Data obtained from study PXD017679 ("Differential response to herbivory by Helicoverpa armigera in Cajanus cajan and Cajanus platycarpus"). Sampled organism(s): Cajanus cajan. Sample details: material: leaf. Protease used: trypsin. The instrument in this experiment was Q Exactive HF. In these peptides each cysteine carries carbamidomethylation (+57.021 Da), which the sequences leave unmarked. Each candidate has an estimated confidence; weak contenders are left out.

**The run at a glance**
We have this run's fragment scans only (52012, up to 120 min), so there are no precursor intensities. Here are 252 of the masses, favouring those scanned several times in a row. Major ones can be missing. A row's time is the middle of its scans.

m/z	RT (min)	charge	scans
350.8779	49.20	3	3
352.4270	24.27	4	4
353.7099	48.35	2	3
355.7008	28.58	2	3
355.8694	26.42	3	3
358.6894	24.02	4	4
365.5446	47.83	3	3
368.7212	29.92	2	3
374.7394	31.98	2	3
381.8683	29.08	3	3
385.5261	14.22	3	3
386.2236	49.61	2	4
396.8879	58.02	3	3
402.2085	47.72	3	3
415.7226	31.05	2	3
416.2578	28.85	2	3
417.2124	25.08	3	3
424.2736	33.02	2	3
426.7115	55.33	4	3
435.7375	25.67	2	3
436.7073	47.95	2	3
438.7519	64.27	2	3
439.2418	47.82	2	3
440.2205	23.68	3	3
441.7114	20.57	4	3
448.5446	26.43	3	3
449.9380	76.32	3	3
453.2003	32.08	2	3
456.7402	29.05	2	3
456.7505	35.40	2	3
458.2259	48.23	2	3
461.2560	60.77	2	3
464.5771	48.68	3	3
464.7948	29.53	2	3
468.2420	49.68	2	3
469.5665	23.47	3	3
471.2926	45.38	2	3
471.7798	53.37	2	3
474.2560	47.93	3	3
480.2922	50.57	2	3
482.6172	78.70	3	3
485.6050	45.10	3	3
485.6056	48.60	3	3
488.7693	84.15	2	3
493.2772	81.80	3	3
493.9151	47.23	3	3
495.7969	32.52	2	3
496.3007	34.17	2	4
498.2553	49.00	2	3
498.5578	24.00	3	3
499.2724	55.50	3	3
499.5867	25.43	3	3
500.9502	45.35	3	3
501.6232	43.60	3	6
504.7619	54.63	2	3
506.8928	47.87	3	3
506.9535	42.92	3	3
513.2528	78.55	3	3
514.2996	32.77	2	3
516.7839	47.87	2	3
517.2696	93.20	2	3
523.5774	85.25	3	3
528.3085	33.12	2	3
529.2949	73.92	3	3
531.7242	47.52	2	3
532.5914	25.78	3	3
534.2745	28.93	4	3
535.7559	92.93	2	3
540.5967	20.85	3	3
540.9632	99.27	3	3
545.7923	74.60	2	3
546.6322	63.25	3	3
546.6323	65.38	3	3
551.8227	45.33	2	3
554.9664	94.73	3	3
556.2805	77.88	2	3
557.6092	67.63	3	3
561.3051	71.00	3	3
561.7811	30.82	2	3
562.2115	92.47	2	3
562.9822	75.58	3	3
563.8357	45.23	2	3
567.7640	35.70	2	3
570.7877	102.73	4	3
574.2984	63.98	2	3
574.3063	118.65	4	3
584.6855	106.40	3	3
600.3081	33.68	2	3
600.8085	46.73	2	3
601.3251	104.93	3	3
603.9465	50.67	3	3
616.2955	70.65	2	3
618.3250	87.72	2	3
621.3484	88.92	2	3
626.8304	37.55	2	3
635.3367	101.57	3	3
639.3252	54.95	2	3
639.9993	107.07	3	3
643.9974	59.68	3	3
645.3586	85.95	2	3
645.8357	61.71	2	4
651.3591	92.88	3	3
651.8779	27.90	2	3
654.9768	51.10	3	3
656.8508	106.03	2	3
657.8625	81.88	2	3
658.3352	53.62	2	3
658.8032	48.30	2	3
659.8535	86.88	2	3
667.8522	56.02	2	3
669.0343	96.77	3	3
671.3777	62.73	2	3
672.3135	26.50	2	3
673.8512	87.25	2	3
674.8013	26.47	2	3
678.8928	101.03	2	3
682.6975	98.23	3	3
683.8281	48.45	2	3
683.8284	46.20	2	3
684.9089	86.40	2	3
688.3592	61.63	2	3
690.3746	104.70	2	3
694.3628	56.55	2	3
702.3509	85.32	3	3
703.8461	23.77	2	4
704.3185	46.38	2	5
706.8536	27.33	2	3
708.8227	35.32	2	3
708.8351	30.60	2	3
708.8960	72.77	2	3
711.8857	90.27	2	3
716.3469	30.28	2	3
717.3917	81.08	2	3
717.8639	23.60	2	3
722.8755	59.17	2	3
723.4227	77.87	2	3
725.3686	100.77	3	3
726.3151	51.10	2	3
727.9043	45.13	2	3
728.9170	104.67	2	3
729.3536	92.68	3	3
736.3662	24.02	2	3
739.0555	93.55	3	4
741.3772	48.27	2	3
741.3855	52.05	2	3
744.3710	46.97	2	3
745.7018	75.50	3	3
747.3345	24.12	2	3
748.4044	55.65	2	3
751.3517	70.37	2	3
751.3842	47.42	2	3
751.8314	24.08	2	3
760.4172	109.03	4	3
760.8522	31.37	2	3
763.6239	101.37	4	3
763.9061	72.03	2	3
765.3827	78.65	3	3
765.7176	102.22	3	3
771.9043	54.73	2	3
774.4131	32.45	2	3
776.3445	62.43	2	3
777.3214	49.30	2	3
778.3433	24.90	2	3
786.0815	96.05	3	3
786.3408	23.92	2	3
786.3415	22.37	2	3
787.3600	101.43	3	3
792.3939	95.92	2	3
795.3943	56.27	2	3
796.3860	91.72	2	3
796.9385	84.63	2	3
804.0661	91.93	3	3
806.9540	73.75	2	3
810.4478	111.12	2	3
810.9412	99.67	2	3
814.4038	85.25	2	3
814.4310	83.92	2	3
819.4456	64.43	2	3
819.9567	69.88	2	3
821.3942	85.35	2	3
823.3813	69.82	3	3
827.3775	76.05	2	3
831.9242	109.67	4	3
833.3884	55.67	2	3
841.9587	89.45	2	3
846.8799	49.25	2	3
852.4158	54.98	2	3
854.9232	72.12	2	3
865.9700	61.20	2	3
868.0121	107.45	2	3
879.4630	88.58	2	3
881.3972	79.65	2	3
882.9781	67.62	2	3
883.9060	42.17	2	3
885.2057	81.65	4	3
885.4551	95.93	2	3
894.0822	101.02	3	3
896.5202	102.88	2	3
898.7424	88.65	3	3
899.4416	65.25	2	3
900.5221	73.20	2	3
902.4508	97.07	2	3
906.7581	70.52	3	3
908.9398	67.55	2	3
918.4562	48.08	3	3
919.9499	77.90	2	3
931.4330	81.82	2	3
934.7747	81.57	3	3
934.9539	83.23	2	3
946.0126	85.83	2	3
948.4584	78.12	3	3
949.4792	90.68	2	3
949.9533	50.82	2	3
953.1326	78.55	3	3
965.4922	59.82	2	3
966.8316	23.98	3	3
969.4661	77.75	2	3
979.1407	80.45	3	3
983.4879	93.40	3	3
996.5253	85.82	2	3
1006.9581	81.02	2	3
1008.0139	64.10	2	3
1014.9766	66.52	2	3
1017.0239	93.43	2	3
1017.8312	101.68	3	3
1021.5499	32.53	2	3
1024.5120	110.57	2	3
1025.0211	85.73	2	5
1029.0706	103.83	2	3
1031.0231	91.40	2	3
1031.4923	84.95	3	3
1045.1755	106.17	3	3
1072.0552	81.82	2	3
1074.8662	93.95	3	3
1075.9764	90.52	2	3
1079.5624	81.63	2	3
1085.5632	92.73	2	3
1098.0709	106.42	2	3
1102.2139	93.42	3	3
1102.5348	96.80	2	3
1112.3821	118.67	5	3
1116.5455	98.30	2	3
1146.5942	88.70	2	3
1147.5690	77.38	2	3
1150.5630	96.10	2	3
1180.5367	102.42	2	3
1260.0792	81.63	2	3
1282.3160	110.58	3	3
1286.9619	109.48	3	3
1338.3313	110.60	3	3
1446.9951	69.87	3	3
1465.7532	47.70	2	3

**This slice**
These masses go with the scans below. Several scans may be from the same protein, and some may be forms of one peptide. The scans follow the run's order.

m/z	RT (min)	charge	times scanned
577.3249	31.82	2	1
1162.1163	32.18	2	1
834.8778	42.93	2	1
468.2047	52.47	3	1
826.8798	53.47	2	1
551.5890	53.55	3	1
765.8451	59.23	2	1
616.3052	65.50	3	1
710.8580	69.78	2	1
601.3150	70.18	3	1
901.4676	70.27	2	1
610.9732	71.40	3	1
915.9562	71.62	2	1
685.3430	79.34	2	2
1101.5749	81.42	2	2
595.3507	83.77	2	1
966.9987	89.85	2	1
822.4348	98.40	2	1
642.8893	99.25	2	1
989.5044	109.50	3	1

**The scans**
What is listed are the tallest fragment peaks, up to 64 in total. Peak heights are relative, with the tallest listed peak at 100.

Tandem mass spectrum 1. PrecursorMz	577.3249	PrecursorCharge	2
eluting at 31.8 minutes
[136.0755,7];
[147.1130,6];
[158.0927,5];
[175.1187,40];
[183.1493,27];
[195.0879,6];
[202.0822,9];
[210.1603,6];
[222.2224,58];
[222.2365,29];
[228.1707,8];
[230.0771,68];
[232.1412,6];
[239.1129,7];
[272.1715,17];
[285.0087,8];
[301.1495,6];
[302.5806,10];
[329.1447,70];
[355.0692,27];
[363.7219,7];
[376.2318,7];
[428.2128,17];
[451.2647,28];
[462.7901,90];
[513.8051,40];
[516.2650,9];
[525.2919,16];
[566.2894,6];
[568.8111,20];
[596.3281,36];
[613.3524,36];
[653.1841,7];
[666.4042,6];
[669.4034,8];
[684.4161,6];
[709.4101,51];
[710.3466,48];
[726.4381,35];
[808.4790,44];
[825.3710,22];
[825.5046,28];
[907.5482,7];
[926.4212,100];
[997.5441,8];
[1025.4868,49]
Proposed peptide: NDVVLANRPR, probability 0.99
Fragment matches: [(175.12, "y1"), (272.17, "y2"), (613.35, "y5"), (726.44, "y6"), (363.72, "y6++"), (825.50, "y7"), (462.79, "y8++"), (230.08, "b2"), (329.14, "b3"), (428.21, "b4"), (158.09, "y1-NH3"), (525.29, "y4-NH3"), (596.33, "y5-NH3"), (709.41, "y6-NH3"), (808.48, "y7-NH3"), (907.55, "y8-NH3"), (202.08, "a2"), (301.15, "a3"), (568.81, "p-NH3++")]

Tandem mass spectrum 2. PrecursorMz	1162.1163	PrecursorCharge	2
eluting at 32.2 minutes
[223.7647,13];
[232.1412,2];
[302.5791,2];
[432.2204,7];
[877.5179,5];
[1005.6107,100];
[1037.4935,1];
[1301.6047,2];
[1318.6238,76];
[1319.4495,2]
Proposed peptide: unidentified

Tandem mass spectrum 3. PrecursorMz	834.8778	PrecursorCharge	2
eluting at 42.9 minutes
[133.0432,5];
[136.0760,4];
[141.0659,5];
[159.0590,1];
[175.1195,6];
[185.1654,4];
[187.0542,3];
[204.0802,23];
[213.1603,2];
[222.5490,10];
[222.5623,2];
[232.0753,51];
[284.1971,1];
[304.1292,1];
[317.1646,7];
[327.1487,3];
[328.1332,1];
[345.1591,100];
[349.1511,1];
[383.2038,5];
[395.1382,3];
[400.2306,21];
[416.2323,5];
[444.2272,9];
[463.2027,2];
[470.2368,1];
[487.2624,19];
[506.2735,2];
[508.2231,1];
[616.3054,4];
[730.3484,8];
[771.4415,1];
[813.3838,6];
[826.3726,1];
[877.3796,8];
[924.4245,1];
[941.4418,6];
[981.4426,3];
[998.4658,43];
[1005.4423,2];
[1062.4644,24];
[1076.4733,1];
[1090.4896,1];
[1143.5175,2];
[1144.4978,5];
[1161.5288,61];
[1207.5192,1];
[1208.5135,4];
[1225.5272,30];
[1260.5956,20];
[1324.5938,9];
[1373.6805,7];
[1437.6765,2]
Proposed peptide: CALVYGQM(+15.99)NESPGAR, probability 0.99
Fragment matches: [(175.12, "y1"), (400.23, "y4"), (487.26, "y5"), (616.31, "y6"), (730.35, "y7"), (877.38, "y8"), (1005.44, "y9"), (1062.46, "y10"), (1225.53, "y11"), (1324.59, "y12"), (1437.68, "y13"), (232.08, "b2"), (345.16, "b3"), (444.23, "b4"), (383.20, "y4-NH3"), (470.24, "y5-NH3"), (813.38, "y8-CH4SO"), (941.44, "y9-CH4SO"), (998.47, "y10-CH4SO"), (1161.53, "y11-CH4SO"), (1207.52, "y11-H2O"), (1260.60, "y12-CH4SO"), (1373.68, "y13-CH4SO"), (327.15, "b3-H2O"), (133.04, "a1"), (204.08, "a2"), (317.16, "a3"), (416.23, "a4"), (185.17, "internal-LV-CO"), (213.16, "internal-LV"), (284.20, "internal-ALV"), (349.15, "internal-YGQ"), (136.08, "imm(Y)")]

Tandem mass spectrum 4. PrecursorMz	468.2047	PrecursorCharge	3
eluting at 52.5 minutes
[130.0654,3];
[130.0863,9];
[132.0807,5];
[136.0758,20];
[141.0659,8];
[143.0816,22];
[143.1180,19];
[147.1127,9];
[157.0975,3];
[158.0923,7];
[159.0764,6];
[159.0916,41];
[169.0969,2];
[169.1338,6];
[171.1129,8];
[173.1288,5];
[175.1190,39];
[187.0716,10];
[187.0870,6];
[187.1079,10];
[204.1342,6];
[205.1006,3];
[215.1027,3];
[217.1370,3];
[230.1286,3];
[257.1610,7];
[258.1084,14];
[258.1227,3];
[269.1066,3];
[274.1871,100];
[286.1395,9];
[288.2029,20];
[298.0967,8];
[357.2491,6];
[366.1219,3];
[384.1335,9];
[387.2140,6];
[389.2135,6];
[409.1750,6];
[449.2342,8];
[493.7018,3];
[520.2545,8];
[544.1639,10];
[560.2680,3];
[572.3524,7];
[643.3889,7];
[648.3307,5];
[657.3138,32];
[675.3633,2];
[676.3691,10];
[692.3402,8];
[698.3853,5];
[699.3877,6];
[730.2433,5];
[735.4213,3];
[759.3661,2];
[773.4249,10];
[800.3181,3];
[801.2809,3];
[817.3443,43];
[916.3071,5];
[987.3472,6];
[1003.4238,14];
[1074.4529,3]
Proposed peptide: AAADAWCHMDVR, probability 0.99
Fragment matches: [(175.12, "y1"), (274.19, "y2"), (389.21, "y3"), (520.25, "y4"), (657.31, "y5"), (817.34, "y6"), (409.18, "y6++"), (1003.42, "y7"), (1074.45, "y8"), (143.08, "b2"), (158.09, "y1-NH3"), (257.16, "y2-NH3"), (800.32, "y6-NH3"), (493.70, "y7-NH3++"), (159.08, "internal-AD-CO"), (187.07, "internal-AD"), (187.11, "internal-DV-CO"), (215.10, "internal-DV"), (230.13, "internal-AW-CO"), (258.11, "internal-AAD"), (258.12, "internal-AW"), (269.11, "internal-HM"), (298.10, "internal-CH"), (384.13, "internal-HMD"), (544.16, "internal-CHMD"), (159.09, "imm(W)")]

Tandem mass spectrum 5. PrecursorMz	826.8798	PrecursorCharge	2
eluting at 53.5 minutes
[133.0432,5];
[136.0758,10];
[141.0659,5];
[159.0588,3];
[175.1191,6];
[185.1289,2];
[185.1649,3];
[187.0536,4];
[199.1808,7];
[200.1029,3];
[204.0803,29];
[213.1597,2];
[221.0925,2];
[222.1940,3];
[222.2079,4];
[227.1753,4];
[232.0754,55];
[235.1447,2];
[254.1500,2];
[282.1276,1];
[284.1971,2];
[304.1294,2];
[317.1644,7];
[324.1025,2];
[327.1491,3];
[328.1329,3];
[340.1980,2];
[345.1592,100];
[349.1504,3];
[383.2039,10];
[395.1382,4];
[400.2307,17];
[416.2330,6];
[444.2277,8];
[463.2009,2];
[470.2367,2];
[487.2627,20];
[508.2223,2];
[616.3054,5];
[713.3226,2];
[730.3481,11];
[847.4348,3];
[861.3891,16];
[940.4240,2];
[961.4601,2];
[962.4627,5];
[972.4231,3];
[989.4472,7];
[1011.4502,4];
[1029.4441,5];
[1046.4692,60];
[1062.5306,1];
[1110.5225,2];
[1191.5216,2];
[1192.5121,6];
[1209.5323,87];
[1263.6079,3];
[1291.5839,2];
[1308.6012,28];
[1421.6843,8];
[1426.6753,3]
Relative to scan 3, the neutral mass is about 16.00 Da lighter. The peaks in common include that scan's b2, b3, b4, y1, y4, y5, y6 and y7. Shifted by that mass: that scan's y8 to 861.39, y9 to 989.45, y10 to 1046.47, y11 to 1209.53, y12 to 1308.60.
Proposed peptide: CALVYGQMNESPGAR, probability 0.99
Fragment matches: [(175.12, "y1"), (400.23, "y4"), (487.26, "y5"), (616.31, "y6"), (730.35, "y7"), (861.39, "y8"), (989.45, "y9"), (1046.47, "y10"), (1209.53, "y11"), (1308.60, "y12"), (1421.68, "y13"), (232.08, "b2"), (345.16, "b3"), (444.23, "b4"), (383.20, "y4-NH3"), (470.24, "y5-NH3"), (713.32, "y7-NH3"), (972.42, "y9-NH3"), (1029.44, "y10-NH3"), (1191.52, "y11-H2O"), (1192.51, "y11-NH3"), (1291.58, "y12-NH3"), (327.15, "b3-H2O"), (133.04, "a1"), (204.08, "a2"), (317.16, "a3"), (416.23, "a4"), (185.13, "internal-AL"), (185.16, "internal-LV-CO"), (213.16, "internal-LV"), (221.09, "internal-YG"), (284.20, "internal-ALV"), (349.15, "internal-YGQ"), (136.08, "imm(Y)")]

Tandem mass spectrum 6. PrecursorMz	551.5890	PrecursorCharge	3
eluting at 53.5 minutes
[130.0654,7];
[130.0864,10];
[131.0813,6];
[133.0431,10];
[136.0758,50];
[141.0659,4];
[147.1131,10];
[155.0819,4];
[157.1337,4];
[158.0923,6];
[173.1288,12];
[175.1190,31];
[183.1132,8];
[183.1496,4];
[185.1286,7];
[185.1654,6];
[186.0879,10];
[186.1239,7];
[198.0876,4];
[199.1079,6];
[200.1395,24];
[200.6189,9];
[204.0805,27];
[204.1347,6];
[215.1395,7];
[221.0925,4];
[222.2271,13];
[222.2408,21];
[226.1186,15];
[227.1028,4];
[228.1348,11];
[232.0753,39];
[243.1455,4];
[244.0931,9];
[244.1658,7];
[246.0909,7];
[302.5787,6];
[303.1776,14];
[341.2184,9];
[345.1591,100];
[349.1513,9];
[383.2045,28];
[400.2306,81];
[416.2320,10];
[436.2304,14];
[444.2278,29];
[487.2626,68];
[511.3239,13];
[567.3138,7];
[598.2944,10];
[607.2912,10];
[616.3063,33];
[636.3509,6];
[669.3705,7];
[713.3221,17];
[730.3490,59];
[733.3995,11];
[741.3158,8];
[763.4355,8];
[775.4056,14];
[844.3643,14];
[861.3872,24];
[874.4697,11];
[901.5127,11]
Same neutral mass as scan 5, at another charge and at about the same time. The peaks in common include scan 5's b3, b4, y1, y4, y5, y6, y7 and y8.
Proposed peptide: CALVYGQMNESPGAR, probability 0.99
Fragment matches: [(175.12, "y1"), (303.18, "y3"), (400.23, "y4"), (200.62, "y4++"), (487.26, "y5"), (616.31, "y6"), (730.35, "y7"), (861.39, "y8"), (232.08, "b2"), (345.16, "b3"), (444.23, "b4"), (607.29, "b5"), (158.09, "y1-NH3"), (383.20, "y4-NH3"), (598.29, "y6-H2O"), (713.32, "y7-NH3"), (844.36, "y8-NH3"), (133.04, "a1"), (204.08, "a2"), (416.23, "a4"), (155.08, "internal-PG"), (157.13, "internal-AL-CO"), (185.13, "internal-AL"), (186.09, "internal-GQ"), (221.09, "internal-YG"), (226.12, "internal-PGA"), (244.09, "internal-NE"), (246.09, "internal-MN"), (349.15, "internal-YGQ"), (136.08, "imm(Y)")]

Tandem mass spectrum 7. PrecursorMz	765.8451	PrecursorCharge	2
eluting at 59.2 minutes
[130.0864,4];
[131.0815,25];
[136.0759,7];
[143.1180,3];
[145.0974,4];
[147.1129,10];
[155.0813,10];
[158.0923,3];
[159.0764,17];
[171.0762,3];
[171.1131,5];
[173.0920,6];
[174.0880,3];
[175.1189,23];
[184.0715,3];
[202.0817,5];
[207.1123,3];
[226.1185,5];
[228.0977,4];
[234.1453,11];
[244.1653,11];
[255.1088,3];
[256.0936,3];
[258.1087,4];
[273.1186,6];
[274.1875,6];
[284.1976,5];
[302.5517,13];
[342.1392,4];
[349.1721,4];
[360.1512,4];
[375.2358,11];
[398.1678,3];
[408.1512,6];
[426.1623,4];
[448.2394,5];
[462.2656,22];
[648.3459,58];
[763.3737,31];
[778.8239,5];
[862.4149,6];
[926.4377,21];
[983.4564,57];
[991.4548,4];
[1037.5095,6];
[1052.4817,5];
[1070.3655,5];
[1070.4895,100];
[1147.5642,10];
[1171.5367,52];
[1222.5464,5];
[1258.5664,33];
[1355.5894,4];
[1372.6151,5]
Proposed peptide: SANSTSGYDWSSIR, probability 0.99
Fragment matches: [(175.12, "y1"), (375.24, "y3"), (462.27, "y4"), (648.35, "y5"), (763.37, "y6"), (926.44, "y7"), (983.46, "y8"), (1070.49, "y9"), (1171.54, "y10"), (1258.57, "y11"), (1372.62, "y12"), (159.08, "b2"), (273.12, "b3"), (360.15, "b4"), (158.09, "y1-NH3"), (1052.48, "y9-H2O"), (1355.59, "y12-NH3"), (255.11, "b3-H2O"), (256.09, "b3-NH3"), (342.14, "b4-H2O"), (131.08, "a2"), (174.09, "internal-NS-CO"), (184.07, "internal-NS-H2O"), (202.08, "internal-NS"), (136.08, "imm(Y)")]
Probable second peptide in the scan: ATADQQGKVEEFEEDAVVDSK [z=3] - y1 147.11, b2 173.09, y2 234.15, y3 349.17, y4 448.24, y8 862.41, y9 991.45

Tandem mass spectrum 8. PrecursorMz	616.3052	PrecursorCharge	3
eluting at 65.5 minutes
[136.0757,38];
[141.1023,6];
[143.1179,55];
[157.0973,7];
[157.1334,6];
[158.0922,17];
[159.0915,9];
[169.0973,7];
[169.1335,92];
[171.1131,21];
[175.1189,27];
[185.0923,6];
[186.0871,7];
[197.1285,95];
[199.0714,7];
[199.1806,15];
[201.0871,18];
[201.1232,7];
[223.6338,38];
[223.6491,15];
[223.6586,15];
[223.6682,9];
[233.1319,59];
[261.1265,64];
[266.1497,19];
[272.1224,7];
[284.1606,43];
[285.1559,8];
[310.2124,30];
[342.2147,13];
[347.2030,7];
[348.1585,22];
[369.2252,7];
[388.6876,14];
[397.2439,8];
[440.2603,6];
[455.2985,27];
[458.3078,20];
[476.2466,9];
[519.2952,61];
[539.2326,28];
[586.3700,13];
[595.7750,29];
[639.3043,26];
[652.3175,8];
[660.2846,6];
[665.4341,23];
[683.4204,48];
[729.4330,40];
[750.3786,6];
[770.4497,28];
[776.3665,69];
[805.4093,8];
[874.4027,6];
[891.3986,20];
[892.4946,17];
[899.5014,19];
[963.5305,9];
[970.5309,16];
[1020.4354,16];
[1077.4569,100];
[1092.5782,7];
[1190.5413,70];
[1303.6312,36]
Proposed peptide: M(+15.99)LSPVILGEDHYETAR, probability 0.99
Fragment matches: [(175.12, "y1"), (347.20, "y3"), (476.25, "y4"), (639.30, "y5"), (776.37, "y6"), (388.69, "y6++"), (891.40, "y7"), (1020.44, "y8"), (1077.46, "y9"), (539.23, "y9++"), (1190.54, "y10"), (595.78, "y10++"), (1303.63, "y11"), (652.32, "y11++"), (750.38, "y13++"), (261.13, "b2"), (348.16, "b3"), (770.45, "b7"), (158.09, "y1-NH3"), (197.13, "b2-CH4SO"), (284.16, "b3-CH4SO"), (233.13, "a2"), (143.12, "internal-LG-CO"), (157.10, "internal-SP-CO"), (171.11, "internal-LG"), (185.09, "internal-SP"), (201.12, "internal-LS"), (310.21, "internal-PVI"), (397.24, "internal-LSPV"), (136.08, "imm(Y)")]
Probable second peptide in the scan: YKEAAELAAESPQGILR [z=3] - y4 458.31, y5 586.37, y6 683.42, b7 805.41, y9 970.53

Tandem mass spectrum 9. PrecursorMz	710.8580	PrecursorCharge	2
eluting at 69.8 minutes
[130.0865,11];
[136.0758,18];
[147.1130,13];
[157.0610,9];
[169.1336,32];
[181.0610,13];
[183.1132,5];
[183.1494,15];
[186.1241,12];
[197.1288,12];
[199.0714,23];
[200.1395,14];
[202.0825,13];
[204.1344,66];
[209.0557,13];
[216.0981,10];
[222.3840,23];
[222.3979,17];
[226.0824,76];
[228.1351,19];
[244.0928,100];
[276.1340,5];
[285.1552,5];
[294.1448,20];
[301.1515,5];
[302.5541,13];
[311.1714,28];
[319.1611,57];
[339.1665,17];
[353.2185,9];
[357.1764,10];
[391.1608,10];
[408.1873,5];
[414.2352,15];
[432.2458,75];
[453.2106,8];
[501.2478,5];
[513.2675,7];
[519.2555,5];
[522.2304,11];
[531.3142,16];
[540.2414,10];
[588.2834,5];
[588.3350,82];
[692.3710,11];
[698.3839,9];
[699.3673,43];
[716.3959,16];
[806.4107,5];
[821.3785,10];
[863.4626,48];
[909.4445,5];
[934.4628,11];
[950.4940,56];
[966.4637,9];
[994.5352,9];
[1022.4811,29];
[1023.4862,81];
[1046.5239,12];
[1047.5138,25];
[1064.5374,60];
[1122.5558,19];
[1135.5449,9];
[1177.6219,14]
Proposed peptide: ENINSFQGVLDGK, probability 0.99
Fragment matches: [(147.11, "y1"), (204.13, "y2"), (319.16, "y3"), (432.25, "y4"), (531.31, "y5"), (588.34, "y6"), (716.40, "y7"), (863.46, "y8"), (950.49, "y9"), (1064.54, "y10"), (1177.62, "y11"), (244.09, "b2"), (357.18, "b3"), (130.09, "y1-NH3"), (186.12, "y2-H2O"), (301.15, "y3-H2O"), (414.24, "y4-H2O"), (698.38, "y7-H2O"), (699.37, "y7-NH3"), (1046.52, "y10-H2O"), (1047.51, "y10-NH3"), (226.08, "b2-H2O"), (339.17, "b3-H2O"), (453.21, "b4-H2O"), (540.24, "b5-H2O"), (216.10, "a2"), (200.14, "internal-NI-CO"), (202.08, "internal-NS"), (228.14, "internal-NI"), (276.13, "internal-FQ"), (285.16, "internal-QGV")]

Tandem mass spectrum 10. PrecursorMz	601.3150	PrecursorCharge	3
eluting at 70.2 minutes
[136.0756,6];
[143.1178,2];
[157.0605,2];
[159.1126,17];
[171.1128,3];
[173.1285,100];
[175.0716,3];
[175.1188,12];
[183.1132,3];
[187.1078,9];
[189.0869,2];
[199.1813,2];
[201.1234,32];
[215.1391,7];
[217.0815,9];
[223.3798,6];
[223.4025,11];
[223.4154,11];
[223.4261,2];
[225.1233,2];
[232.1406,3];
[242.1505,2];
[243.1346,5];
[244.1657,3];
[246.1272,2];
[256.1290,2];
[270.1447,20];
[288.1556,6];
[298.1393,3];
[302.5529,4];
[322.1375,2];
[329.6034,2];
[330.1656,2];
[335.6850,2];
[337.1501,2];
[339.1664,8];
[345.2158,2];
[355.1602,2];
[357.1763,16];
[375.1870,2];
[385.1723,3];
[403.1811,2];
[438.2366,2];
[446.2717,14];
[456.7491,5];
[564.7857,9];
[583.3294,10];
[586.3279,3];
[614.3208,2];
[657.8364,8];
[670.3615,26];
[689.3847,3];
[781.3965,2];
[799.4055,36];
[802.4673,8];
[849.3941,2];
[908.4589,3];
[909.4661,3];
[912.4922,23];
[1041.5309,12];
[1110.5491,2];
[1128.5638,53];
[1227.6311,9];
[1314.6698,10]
Proposed peptide: SLSSISVSEIESHGITR, probability 0.99
Fragment matches: [(175.12, "y1"), (446.27, "y4"), (583.33, "y5"), (670.36, "y6"), (335.69, "y6++"), (799.41, "y7"), (912.49, "y8"), (456.75, "y8++"), (1041.53, "y9"), (1128.56, "y10"), (564.79, "y10++"), (1227.63, "y11"), (614.32, "y11++"), (1314.67, "y12"), (657.84, "y12++"), (201.12, "b2"), (288.16, "b3"), (375.19, "b4"), (781.40, "y7-H2O"), (1110.55, "y10-H2O"), (183.11, "b2-H2O"), (270.14, "b3-H2O"), (357.18, "b4-H2O"), (173.13, "a2"), (143.12, "internal-GI-CO"), (157.06, "internal-SS-H2O"), (159.11, "internal-SV-CO"), (171.11, "internal-GI"), (175.07, "internal-SS"), (187.11, "internal-SV"), (189.09, "internal-SE-CO"), (215.14, "internal-IT"), (217.08, "internal-SE"), (225.12, "internal-EI-H2O"), (243.13, "internal-EI"), (330.17, "internal-SEI"), (403.18, "internal-SVSE")]

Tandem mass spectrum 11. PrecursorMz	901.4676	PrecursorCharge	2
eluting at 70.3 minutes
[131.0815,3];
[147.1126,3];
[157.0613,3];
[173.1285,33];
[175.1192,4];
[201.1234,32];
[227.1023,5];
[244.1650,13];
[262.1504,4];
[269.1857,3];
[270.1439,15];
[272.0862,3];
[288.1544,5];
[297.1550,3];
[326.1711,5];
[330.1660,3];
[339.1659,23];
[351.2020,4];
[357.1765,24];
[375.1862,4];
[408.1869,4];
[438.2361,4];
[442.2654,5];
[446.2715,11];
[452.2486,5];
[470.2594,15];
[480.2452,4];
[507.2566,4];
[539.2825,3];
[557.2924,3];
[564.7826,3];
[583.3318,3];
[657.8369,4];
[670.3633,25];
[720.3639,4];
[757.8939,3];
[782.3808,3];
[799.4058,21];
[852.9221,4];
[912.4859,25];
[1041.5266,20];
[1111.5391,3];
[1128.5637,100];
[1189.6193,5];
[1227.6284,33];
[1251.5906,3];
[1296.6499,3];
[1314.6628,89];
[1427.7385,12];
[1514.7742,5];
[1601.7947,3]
Same neutral mass as scan 10, in a different charge state and at about the same time. The peaks in common include that scan's y7, y8, y9, y10, y10++, y11, y12 and y12++.
Proposed peptide: SLSSISVSEIESHGITR, probability 0.99
Fragment matches: [(175.12, "y1"), (446.27, "y4"), (583.33, "y5"), (670.36, "y6"), (799.41, "y7"), (912.49, "y8"), (1041.53, "y9"), (1128.56, "y10"), (564.78, "y10++"), (1227.63, "y11"), (1314.66, "y12"), (657.84, "y12++"), (1427.74, "y13"), (1514.77, "y14"), (757.89, "y14++"), (1601.79, "y15"), (201.12, "b2"), (288.15, "b3"), (375.19, "b4"), (782.38, "y7-NH3"), (1111.54, "y10-NH3"), (1296.65, "y12-H2O"), (270.14, "b3-H2O"), (357.18, "b4-H2O"), (470.26, "b5-H2O"), (557.29, "b6-H2O"), (173.13, "a2"), (330.17, "internal-SEI")]

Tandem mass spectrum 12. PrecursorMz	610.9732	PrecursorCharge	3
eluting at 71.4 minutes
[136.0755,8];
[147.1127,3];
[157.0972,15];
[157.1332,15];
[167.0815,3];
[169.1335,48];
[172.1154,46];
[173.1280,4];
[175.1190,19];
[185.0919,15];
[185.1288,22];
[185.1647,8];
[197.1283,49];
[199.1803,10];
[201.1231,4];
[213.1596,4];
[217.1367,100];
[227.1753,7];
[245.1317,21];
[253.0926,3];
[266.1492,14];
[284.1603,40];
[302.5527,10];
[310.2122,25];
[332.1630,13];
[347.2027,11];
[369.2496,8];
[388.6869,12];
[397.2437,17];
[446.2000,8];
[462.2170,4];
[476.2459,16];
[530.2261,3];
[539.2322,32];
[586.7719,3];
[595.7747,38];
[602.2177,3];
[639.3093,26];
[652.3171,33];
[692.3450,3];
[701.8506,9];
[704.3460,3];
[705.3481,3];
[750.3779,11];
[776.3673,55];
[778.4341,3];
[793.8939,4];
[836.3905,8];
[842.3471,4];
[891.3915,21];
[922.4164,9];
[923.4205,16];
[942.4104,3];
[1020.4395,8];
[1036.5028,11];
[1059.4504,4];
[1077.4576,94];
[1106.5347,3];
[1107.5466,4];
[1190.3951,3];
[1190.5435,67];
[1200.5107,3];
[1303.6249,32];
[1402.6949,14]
Compared with scan 8, the neutral mass is about 16.00 Da lighter. Shared peaks include that scan's y8, y9, y9++, y10, y10++, y11, y11++ and y13++. Moved by the same mass: scan 8's b2 to 245.13, b3 to 332.16.
Proposed peptide: MLSPVILGEDHYETAR, probability 0.99
Fragment matches: [(175.12, "y1"), (347.20, "y3"), (476.25, "y4"), (639.31, "y5"), (776.37, "y6"), (388.69, "y6++"), (891.39, "y7"), (446.20, "y7++"), (1020.44, "y8"), (1077.46, "y9"), (539.23, "y9++"), (1190.54, "y10"), (595.77, "y10++"), (1303.62, "y11"), (652.32, "y11++"), (1402.69, "y12"), (701.85, "y12++"), (750.38, "y13++"), (793.89, "y14++"), (245.13, "b2"), (332.16, "b3"), (1059.45, "y9-H2O"), (530.23, "y9-H2O++"), (586.77, "y10-H2O++"), (217.14, "a2"), (157.10, "internal-SP-CO"), (167.08, "internal-SP-H2O"), (169.13, "internal-PV-CO"), (173.13, "internal-LS-CO"), (185.09, "internal-SP"), (185.16, "internal-VI-CO"), (197.13, "internal-PV"), (199.18, "internal-IL-CO"), (201.12, "internal-LS"), (213.16, "internal-VI"), (227.18, "internal-IL"), (253.09, "internal-DH"), (266.15, "internal-SPV-H2O"), (284.16, "internal-SPV"), (310.21, "internal-PVI"), (397.24, "internal-LSPV"), (136.08, "imm(Y)")]

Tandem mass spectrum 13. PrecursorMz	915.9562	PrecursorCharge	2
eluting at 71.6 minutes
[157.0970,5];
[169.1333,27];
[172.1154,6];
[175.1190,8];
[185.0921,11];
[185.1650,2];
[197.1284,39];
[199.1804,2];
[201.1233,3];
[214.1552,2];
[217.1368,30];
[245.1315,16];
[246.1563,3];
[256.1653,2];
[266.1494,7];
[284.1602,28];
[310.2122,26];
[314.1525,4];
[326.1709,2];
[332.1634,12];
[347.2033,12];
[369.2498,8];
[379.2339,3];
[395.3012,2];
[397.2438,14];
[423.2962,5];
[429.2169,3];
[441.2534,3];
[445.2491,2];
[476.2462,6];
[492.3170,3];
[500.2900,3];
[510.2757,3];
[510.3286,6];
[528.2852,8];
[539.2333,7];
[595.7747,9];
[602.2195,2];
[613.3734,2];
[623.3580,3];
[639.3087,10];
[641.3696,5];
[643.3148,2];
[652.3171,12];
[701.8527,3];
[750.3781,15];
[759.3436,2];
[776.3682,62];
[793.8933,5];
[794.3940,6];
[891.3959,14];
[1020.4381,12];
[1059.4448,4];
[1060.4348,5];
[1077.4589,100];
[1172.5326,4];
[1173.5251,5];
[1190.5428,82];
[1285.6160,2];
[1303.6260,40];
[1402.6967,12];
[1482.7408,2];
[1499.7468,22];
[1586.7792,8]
The same neutral mass as scan 12, in a different charge state and at about the same time. The peaks in common include that scan's y10, y10++, y11, y11++, y12, y12++, y13++ and y14++.
Proposed peptide: MLSPVILGEDHYETAR, probability 0.99
Fragment matches: [(175.12, "y1"), (246.16, "y2"), (347.20, "y3"), (476.25, "y4"), (639.31, "y5"), (776.37, "y6"), (891.40, "y7"), (1020.44, "y8"), (1077.46, "y9"), (539.23, "y9++"), (1190.54, "y10"), (595.77, "y10++"), (1303.63, "y11"), (652.32, "y11++"), (1402.70, "y12"), (701.85, "y12++"), (1499.75, "y13"), (750.38, "y13++"), (1586.78, "y14"), (793.89, "y14++"), (245.13, "b2"), (332.16, "b3"), (429.22, "b4"), (528.29, "b5"), (641.37, "b6"), (759.34, "y6-NH3"), (1059.44, "y9-H2O"), (1060.43, "y9-NH3"), (1172.53, "y10-H2O"), (1173.53, "y10-NH3"), (1285.62, "y11-H2O"), (643.31, "y11-H2O++"), (314.15, "b3-H2O"), (510.28, "b5-H2O"), (623.36, "b6-H2O"), (217.14, "a2"), (500.29, "a5"), (613.37, "a6"), (157.10, "internal-SP-CO"), (169.13, "internal-PV-CO"), (185.09, "internal-SP"), (197.13, "internal-PV"), (201.12, "internal-LS"), (266.15, "internal-SPV-H2O"), (284.16, "internal-SPV"), (310.21, "internal-PVI"), (397.24, "internal-LSPV"), (423.30, "internal-PVIL"), (794.39, "y14++ 13C")]

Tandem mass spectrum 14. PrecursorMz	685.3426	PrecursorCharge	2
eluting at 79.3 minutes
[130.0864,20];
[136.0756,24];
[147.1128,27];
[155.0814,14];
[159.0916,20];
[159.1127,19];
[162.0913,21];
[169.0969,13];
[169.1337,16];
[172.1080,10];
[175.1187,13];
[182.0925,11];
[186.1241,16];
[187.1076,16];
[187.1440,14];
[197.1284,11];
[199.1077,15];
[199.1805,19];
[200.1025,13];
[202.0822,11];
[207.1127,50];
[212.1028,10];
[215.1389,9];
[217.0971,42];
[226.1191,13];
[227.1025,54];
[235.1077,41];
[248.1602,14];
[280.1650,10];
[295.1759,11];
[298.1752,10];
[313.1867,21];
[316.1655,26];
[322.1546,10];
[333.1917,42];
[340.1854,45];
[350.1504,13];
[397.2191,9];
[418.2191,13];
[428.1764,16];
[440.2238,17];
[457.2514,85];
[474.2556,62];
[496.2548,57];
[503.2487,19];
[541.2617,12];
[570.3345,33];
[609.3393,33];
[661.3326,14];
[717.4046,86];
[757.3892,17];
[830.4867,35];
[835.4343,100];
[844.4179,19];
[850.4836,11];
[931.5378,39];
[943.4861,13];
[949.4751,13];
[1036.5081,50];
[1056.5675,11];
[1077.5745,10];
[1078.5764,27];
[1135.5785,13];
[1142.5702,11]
Proposed peptide: FSVSNPEIYWK, probability 0.99
Fragment matches: [(147.11, "y1"), (333.19, "y2"), (496.25, "y3"), (609.34, "y4"), (835.43, "y6"), (418.22, "y6++"), (949.48, "y7"), (1036.51, "y8"), (1135.58, "y9"), (235.11, "b2"), (130.09, "y1-NH3"), (217.10, "b2-H2O"), (316.17, "b3-H2O"), (207.11, "a2"), (340.19, "internal-PEI"), (428.18, "internal-SNPE"), (503.25, "internal-PEIY"), (136.08, "imm(Y)"), (159.09, "imm(W)")]

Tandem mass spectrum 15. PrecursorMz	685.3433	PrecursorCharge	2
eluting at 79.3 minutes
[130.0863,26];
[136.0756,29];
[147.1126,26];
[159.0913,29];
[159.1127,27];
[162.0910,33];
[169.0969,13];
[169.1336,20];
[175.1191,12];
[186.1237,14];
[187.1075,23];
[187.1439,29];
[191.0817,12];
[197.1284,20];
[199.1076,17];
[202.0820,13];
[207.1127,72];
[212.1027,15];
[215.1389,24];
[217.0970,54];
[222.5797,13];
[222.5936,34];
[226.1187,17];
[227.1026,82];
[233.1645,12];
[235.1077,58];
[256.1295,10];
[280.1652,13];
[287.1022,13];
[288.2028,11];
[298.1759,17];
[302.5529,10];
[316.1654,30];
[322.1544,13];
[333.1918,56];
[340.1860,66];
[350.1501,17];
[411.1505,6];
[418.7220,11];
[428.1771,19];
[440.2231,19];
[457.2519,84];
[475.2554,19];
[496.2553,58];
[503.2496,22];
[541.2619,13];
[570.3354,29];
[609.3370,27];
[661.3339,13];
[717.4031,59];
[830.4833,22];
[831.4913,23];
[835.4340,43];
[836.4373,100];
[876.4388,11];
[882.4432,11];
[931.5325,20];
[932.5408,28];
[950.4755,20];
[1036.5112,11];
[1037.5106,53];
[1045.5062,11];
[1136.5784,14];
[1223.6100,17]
The same precursor as scan 14 and at about the same time. Recurring here: that scan's b2, y1, y2, y3, y4, y6 and y8.
Proposed peptide: FSVSNPEIYWK, probability 0.99
Fragment matches: [(147.11, "y1"), (333.19, "y2"), (496.26, "y3"), (609.34, "y4"), (835.43, "y6"), (1036.51, "y8"), (235.11, "b2"), (130.09, "y1-NH3"), (217.10, "b2-H2O"), (316.17, "b3-H2O"), (207.11, "a2"), (340.19, "internal-PEI"), (428.18, "internal-SNPE"), (503.25, "internal-PEIY"), (136.08, "imm(Y)"), (159.09, "imm(W)")]

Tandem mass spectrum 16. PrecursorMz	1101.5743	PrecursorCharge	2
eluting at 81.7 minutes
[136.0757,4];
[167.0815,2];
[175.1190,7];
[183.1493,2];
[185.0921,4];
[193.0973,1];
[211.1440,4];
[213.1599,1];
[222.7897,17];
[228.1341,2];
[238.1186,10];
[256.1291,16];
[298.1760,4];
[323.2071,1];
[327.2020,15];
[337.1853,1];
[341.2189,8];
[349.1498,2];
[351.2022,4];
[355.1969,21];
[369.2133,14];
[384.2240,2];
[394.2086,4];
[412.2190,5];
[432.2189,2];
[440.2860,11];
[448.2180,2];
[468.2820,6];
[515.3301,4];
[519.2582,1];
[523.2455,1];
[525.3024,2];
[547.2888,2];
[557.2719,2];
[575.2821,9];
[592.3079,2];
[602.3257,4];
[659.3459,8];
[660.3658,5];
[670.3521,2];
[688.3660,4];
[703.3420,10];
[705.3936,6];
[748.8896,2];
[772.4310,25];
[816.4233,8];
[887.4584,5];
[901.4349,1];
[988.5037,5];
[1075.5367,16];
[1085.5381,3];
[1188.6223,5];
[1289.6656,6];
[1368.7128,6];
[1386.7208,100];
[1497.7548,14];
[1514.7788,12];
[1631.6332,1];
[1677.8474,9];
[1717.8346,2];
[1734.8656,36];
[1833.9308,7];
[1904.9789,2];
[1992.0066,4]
Proposed peptide: not identified

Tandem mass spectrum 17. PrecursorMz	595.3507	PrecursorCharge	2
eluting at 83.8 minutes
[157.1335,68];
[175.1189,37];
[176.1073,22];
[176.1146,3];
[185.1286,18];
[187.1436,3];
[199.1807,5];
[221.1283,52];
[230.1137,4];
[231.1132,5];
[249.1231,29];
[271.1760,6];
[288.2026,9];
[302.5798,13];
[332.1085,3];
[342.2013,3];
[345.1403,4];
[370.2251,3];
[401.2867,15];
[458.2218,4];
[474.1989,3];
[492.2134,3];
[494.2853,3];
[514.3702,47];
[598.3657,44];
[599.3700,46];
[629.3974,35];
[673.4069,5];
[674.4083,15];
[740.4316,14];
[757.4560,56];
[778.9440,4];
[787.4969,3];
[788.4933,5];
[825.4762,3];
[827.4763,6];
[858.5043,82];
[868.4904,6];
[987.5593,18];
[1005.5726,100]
Proposed peptide: AIFTQDLIIR, probability 0.99
Fragment matches: [(175.12, "y1"), (288.20, "y2"), (401.29, "y3"), (514.37, "y4"), (629.40, "y5"), (757.46, "y6"), (858.50, "y7"), (1005.57, "y8"), (185.13, "b2"), (271.18, "y2-NH3"), (740.43, "y6-NH3"), (370.23, "y6-H2O++"), (987.56, "y8-H2O"), (494.29, "y8-H2O++"), (157.13, "a2"), (221.13, "internal-FT-CO"), (230.11, "internal-TQ"), (231.11, "internal-FT-H2O"), (249.12, "internal-FT"), (342.20, "internal-DLI"), (345.14, "internal-TQD"), (458.22, "internal-TQDL")]

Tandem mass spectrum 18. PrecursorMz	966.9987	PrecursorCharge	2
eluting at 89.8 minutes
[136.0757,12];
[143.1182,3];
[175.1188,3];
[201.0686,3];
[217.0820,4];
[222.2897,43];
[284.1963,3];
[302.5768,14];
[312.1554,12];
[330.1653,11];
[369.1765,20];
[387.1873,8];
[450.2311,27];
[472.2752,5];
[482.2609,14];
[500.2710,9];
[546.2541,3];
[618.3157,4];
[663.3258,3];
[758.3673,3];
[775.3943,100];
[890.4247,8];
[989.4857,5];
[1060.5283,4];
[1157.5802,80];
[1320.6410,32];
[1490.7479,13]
Proposed peptide: ISELGIYPAVDPLDSTSR, probability 0.99
Fragment matches: [(175.12, "y1"), (450.23, "y4"), (775.39, "y7"), (890.42, "y8"), (989.49, "y9"), (1060.53, "y10"), (1157.58, "y11"), (1320.64, "y12"), (1490.75, "y14"), (330.17, "b3"), (500.27, "b5"), (758.37, "y7-NH3"), (312.16, "b3-H2O"), (482.26, "b5-H2O"), (472.28, "a5"), (217.08, "internal-SE"), (284.20, "internal-LGI"), (387.19, "internal-SELG"), (136.08, "imm(Y)")]

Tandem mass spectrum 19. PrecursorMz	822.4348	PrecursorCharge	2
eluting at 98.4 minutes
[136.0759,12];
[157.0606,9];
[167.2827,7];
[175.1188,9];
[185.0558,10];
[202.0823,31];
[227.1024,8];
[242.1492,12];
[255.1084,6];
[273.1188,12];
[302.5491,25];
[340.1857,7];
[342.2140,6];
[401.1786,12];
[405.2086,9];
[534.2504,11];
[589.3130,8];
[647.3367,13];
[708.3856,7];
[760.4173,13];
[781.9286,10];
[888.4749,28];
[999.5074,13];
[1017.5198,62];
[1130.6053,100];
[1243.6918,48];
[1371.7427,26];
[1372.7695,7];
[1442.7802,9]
Proposed peptide: NSAQILEQLLETER, probability 0.99
Fragment matches: [(175.12, "y1"), (405.21, "y3"), (534.25, "y4"), (647.34, "y5"), (760.42, "y6"), (888.47, "y7"), (1017.52, "y8"), (1130.61, "y9"), (1243.69, "y10"), (1371.74, "y11"), (1442.78, "y12"), (202.08, "b2"), (273.12, "b3"), (401.18, "b4"), (999.51, "y8-H2O"), (185.06, "b2-NH3"), (255.11, "b3-H2O"), (242.15, "internal-QI")]

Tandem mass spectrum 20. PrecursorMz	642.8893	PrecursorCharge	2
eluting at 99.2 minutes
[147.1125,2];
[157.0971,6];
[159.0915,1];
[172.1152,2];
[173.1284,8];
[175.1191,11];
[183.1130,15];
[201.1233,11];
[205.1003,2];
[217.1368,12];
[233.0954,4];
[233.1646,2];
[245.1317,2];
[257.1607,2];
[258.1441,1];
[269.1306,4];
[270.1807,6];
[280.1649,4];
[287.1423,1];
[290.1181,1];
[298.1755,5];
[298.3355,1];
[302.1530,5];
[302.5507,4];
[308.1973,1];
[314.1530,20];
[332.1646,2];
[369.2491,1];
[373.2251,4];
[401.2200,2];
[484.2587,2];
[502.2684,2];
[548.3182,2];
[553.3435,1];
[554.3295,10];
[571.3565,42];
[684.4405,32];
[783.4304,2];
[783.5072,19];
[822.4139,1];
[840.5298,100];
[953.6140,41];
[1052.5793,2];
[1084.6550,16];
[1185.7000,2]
Proposed peptide: VTMLGVIPSIVR, probability 0.99
Fragment matches: [(175.12, "y1"), (571.36, "y5"), (684.44, "y6"), (783.51, "y7"), (840.53, "y8"), (953.61, "y9"), (1084.66, "y10"), (1185.70, "y11"), (201.12, "b2"), (332.16, "b3"), (502.27, "b5"), (257.16, "y2-NH3"), (553.34, "y5-H2O"), (554.33, "y5-NH3"), (183.11, "b2-H2O"), (314.15, "b3-H2O"), (484.26, "b5-H2O"), (173.13, "a2"), (157.10, "internal-GV"), (205.10, "internal-TM-CO"), (217.14, "internal-ML-CO"), (233.10, "internal-TM"), (245.13, "internal-ML"), (270.18, "internal-LGV"), (280.16, "internal-IPS-H2O"), (298.18, "internal-IPS"), (302.15, "internal-MLG"), (401.22, "internal-MLGV")]

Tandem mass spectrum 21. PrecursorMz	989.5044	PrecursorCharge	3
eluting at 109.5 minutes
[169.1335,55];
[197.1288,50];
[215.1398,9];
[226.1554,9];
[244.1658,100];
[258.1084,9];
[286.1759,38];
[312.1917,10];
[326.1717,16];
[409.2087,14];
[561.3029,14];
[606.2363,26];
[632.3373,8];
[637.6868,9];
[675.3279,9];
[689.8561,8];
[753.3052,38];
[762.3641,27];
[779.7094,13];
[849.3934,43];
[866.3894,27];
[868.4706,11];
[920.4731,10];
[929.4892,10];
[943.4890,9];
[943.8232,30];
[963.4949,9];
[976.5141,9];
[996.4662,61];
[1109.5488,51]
Proposed peptide: GKEFVATEQPVETLTNIIFSSGTTGDPK, probability 0.90
Fragment matches: [(244.17, "y2"), (675.33, "y7"), (762.36, "y8"), (849.39, "y9"), (996.47, "y10"), (1109.55, "y11"), (561.30, "b5"), (632.34, "b6"), (929.49, "b17++"), (226.16, "y2-H2O"), (920.47, "b17-H2O++"), (169.13, "internal-PV-CO"), (197.13, "internal-PV"), (215.14, "internal-TL"), (258.11, "internal-EQ"), (326.17, "internal-PVE")]

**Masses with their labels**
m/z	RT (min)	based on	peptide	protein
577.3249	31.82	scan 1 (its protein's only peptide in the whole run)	NDVVLANRPR	Isoflavone 2'-hydroxylase (A0A151SZI8) (rests on one peptide)
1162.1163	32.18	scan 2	unknown	-
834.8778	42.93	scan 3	CALVYGQM(+15.99)NESPGAR	ATP synthase subunit beta (A0A151U754)
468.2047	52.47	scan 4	AAADAWCHMDVR	Acetyl-coenzyme A synthetase (A0A151TDT7)
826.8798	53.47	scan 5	CALVYGQMNESPGAR	ATP synthase subunit beta (A0A151U754)
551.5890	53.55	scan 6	CALVYGQMNESPGAR	ATP synthase subunit beta (A0A151U754)
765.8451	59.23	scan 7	SANSTSGYDWSSIR	Acetyl-coenzyme A synthetase (A0A151TDT7)
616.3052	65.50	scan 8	M(+15.99)LSPVILGEDHYETAR	ATP synthase subunit beta (A0A151U754)
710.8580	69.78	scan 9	ENINSFQGVLDGK	ATP synthase subunit beta (A0A151U754)
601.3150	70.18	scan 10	SLSSISVSEIESHGITR	Acetyl-coenzyme A synthetase (A0A151TDT7)
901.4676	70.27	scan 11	SLSSISVSEIESHGITR	Acetyl-coenzyme A synthetase (A0A151TDT7)
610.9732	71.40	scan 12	MLSPVILGEDHYETAR	ATP synthase subunit beta (A0A151U754)
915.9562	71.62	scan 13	MLSPVILGEDHYETAR	ATP synthase subunit beta (A0A151U754)
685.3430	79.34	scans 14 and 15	FSVSNPEIYWK	Acetyl-coenzyme A synthetase (A0A151TDT7)
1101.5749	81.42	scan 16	unknown	-
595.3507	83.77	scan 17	AIFTQDLIIR	Acetyl-coenzyme A synthetase (A0A151TDT7)
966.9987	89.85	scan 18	ISELGIYPAVDPLDSTSR	ATP synthase subunit beta (A0A151U754)
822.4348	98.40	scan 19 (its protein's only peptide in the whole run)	NSAQILEQLLETER	Interferon-induced guanylate-binding protein 2 (A0A151UAK4) (rests on one peptide)
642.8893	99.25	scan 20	VTMLGVIPSIVR	Acetyl-coenzyme A synthetase (A0A151TDT7)
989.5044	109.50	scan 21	GKEFVATEQPVETLTNIIFSSGTTGDPK	Acetyl-coenzyme A synthetase (A0A151TDT7)

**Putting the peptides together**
- Scans 3, 5, 6, 8, 9, 12, 13 and 18: 4 peptides of ATP synthase subunit beta (KK1_007796, A0A151U754). These scans cover residues 293-307, 419-452 and 516-528 of its 560 residues.
- Scans 4, 7, 10, 11, 14, 15, 17, 20 and 21: 7 peptides of Acetyl-coenzyme A synthetase (KK1_011436, A0A151TDT7). These scans cover residues 5-21, 122-132, 277-286, 338-365, 377-388, 439-450 and 454-467 of its 719 residues.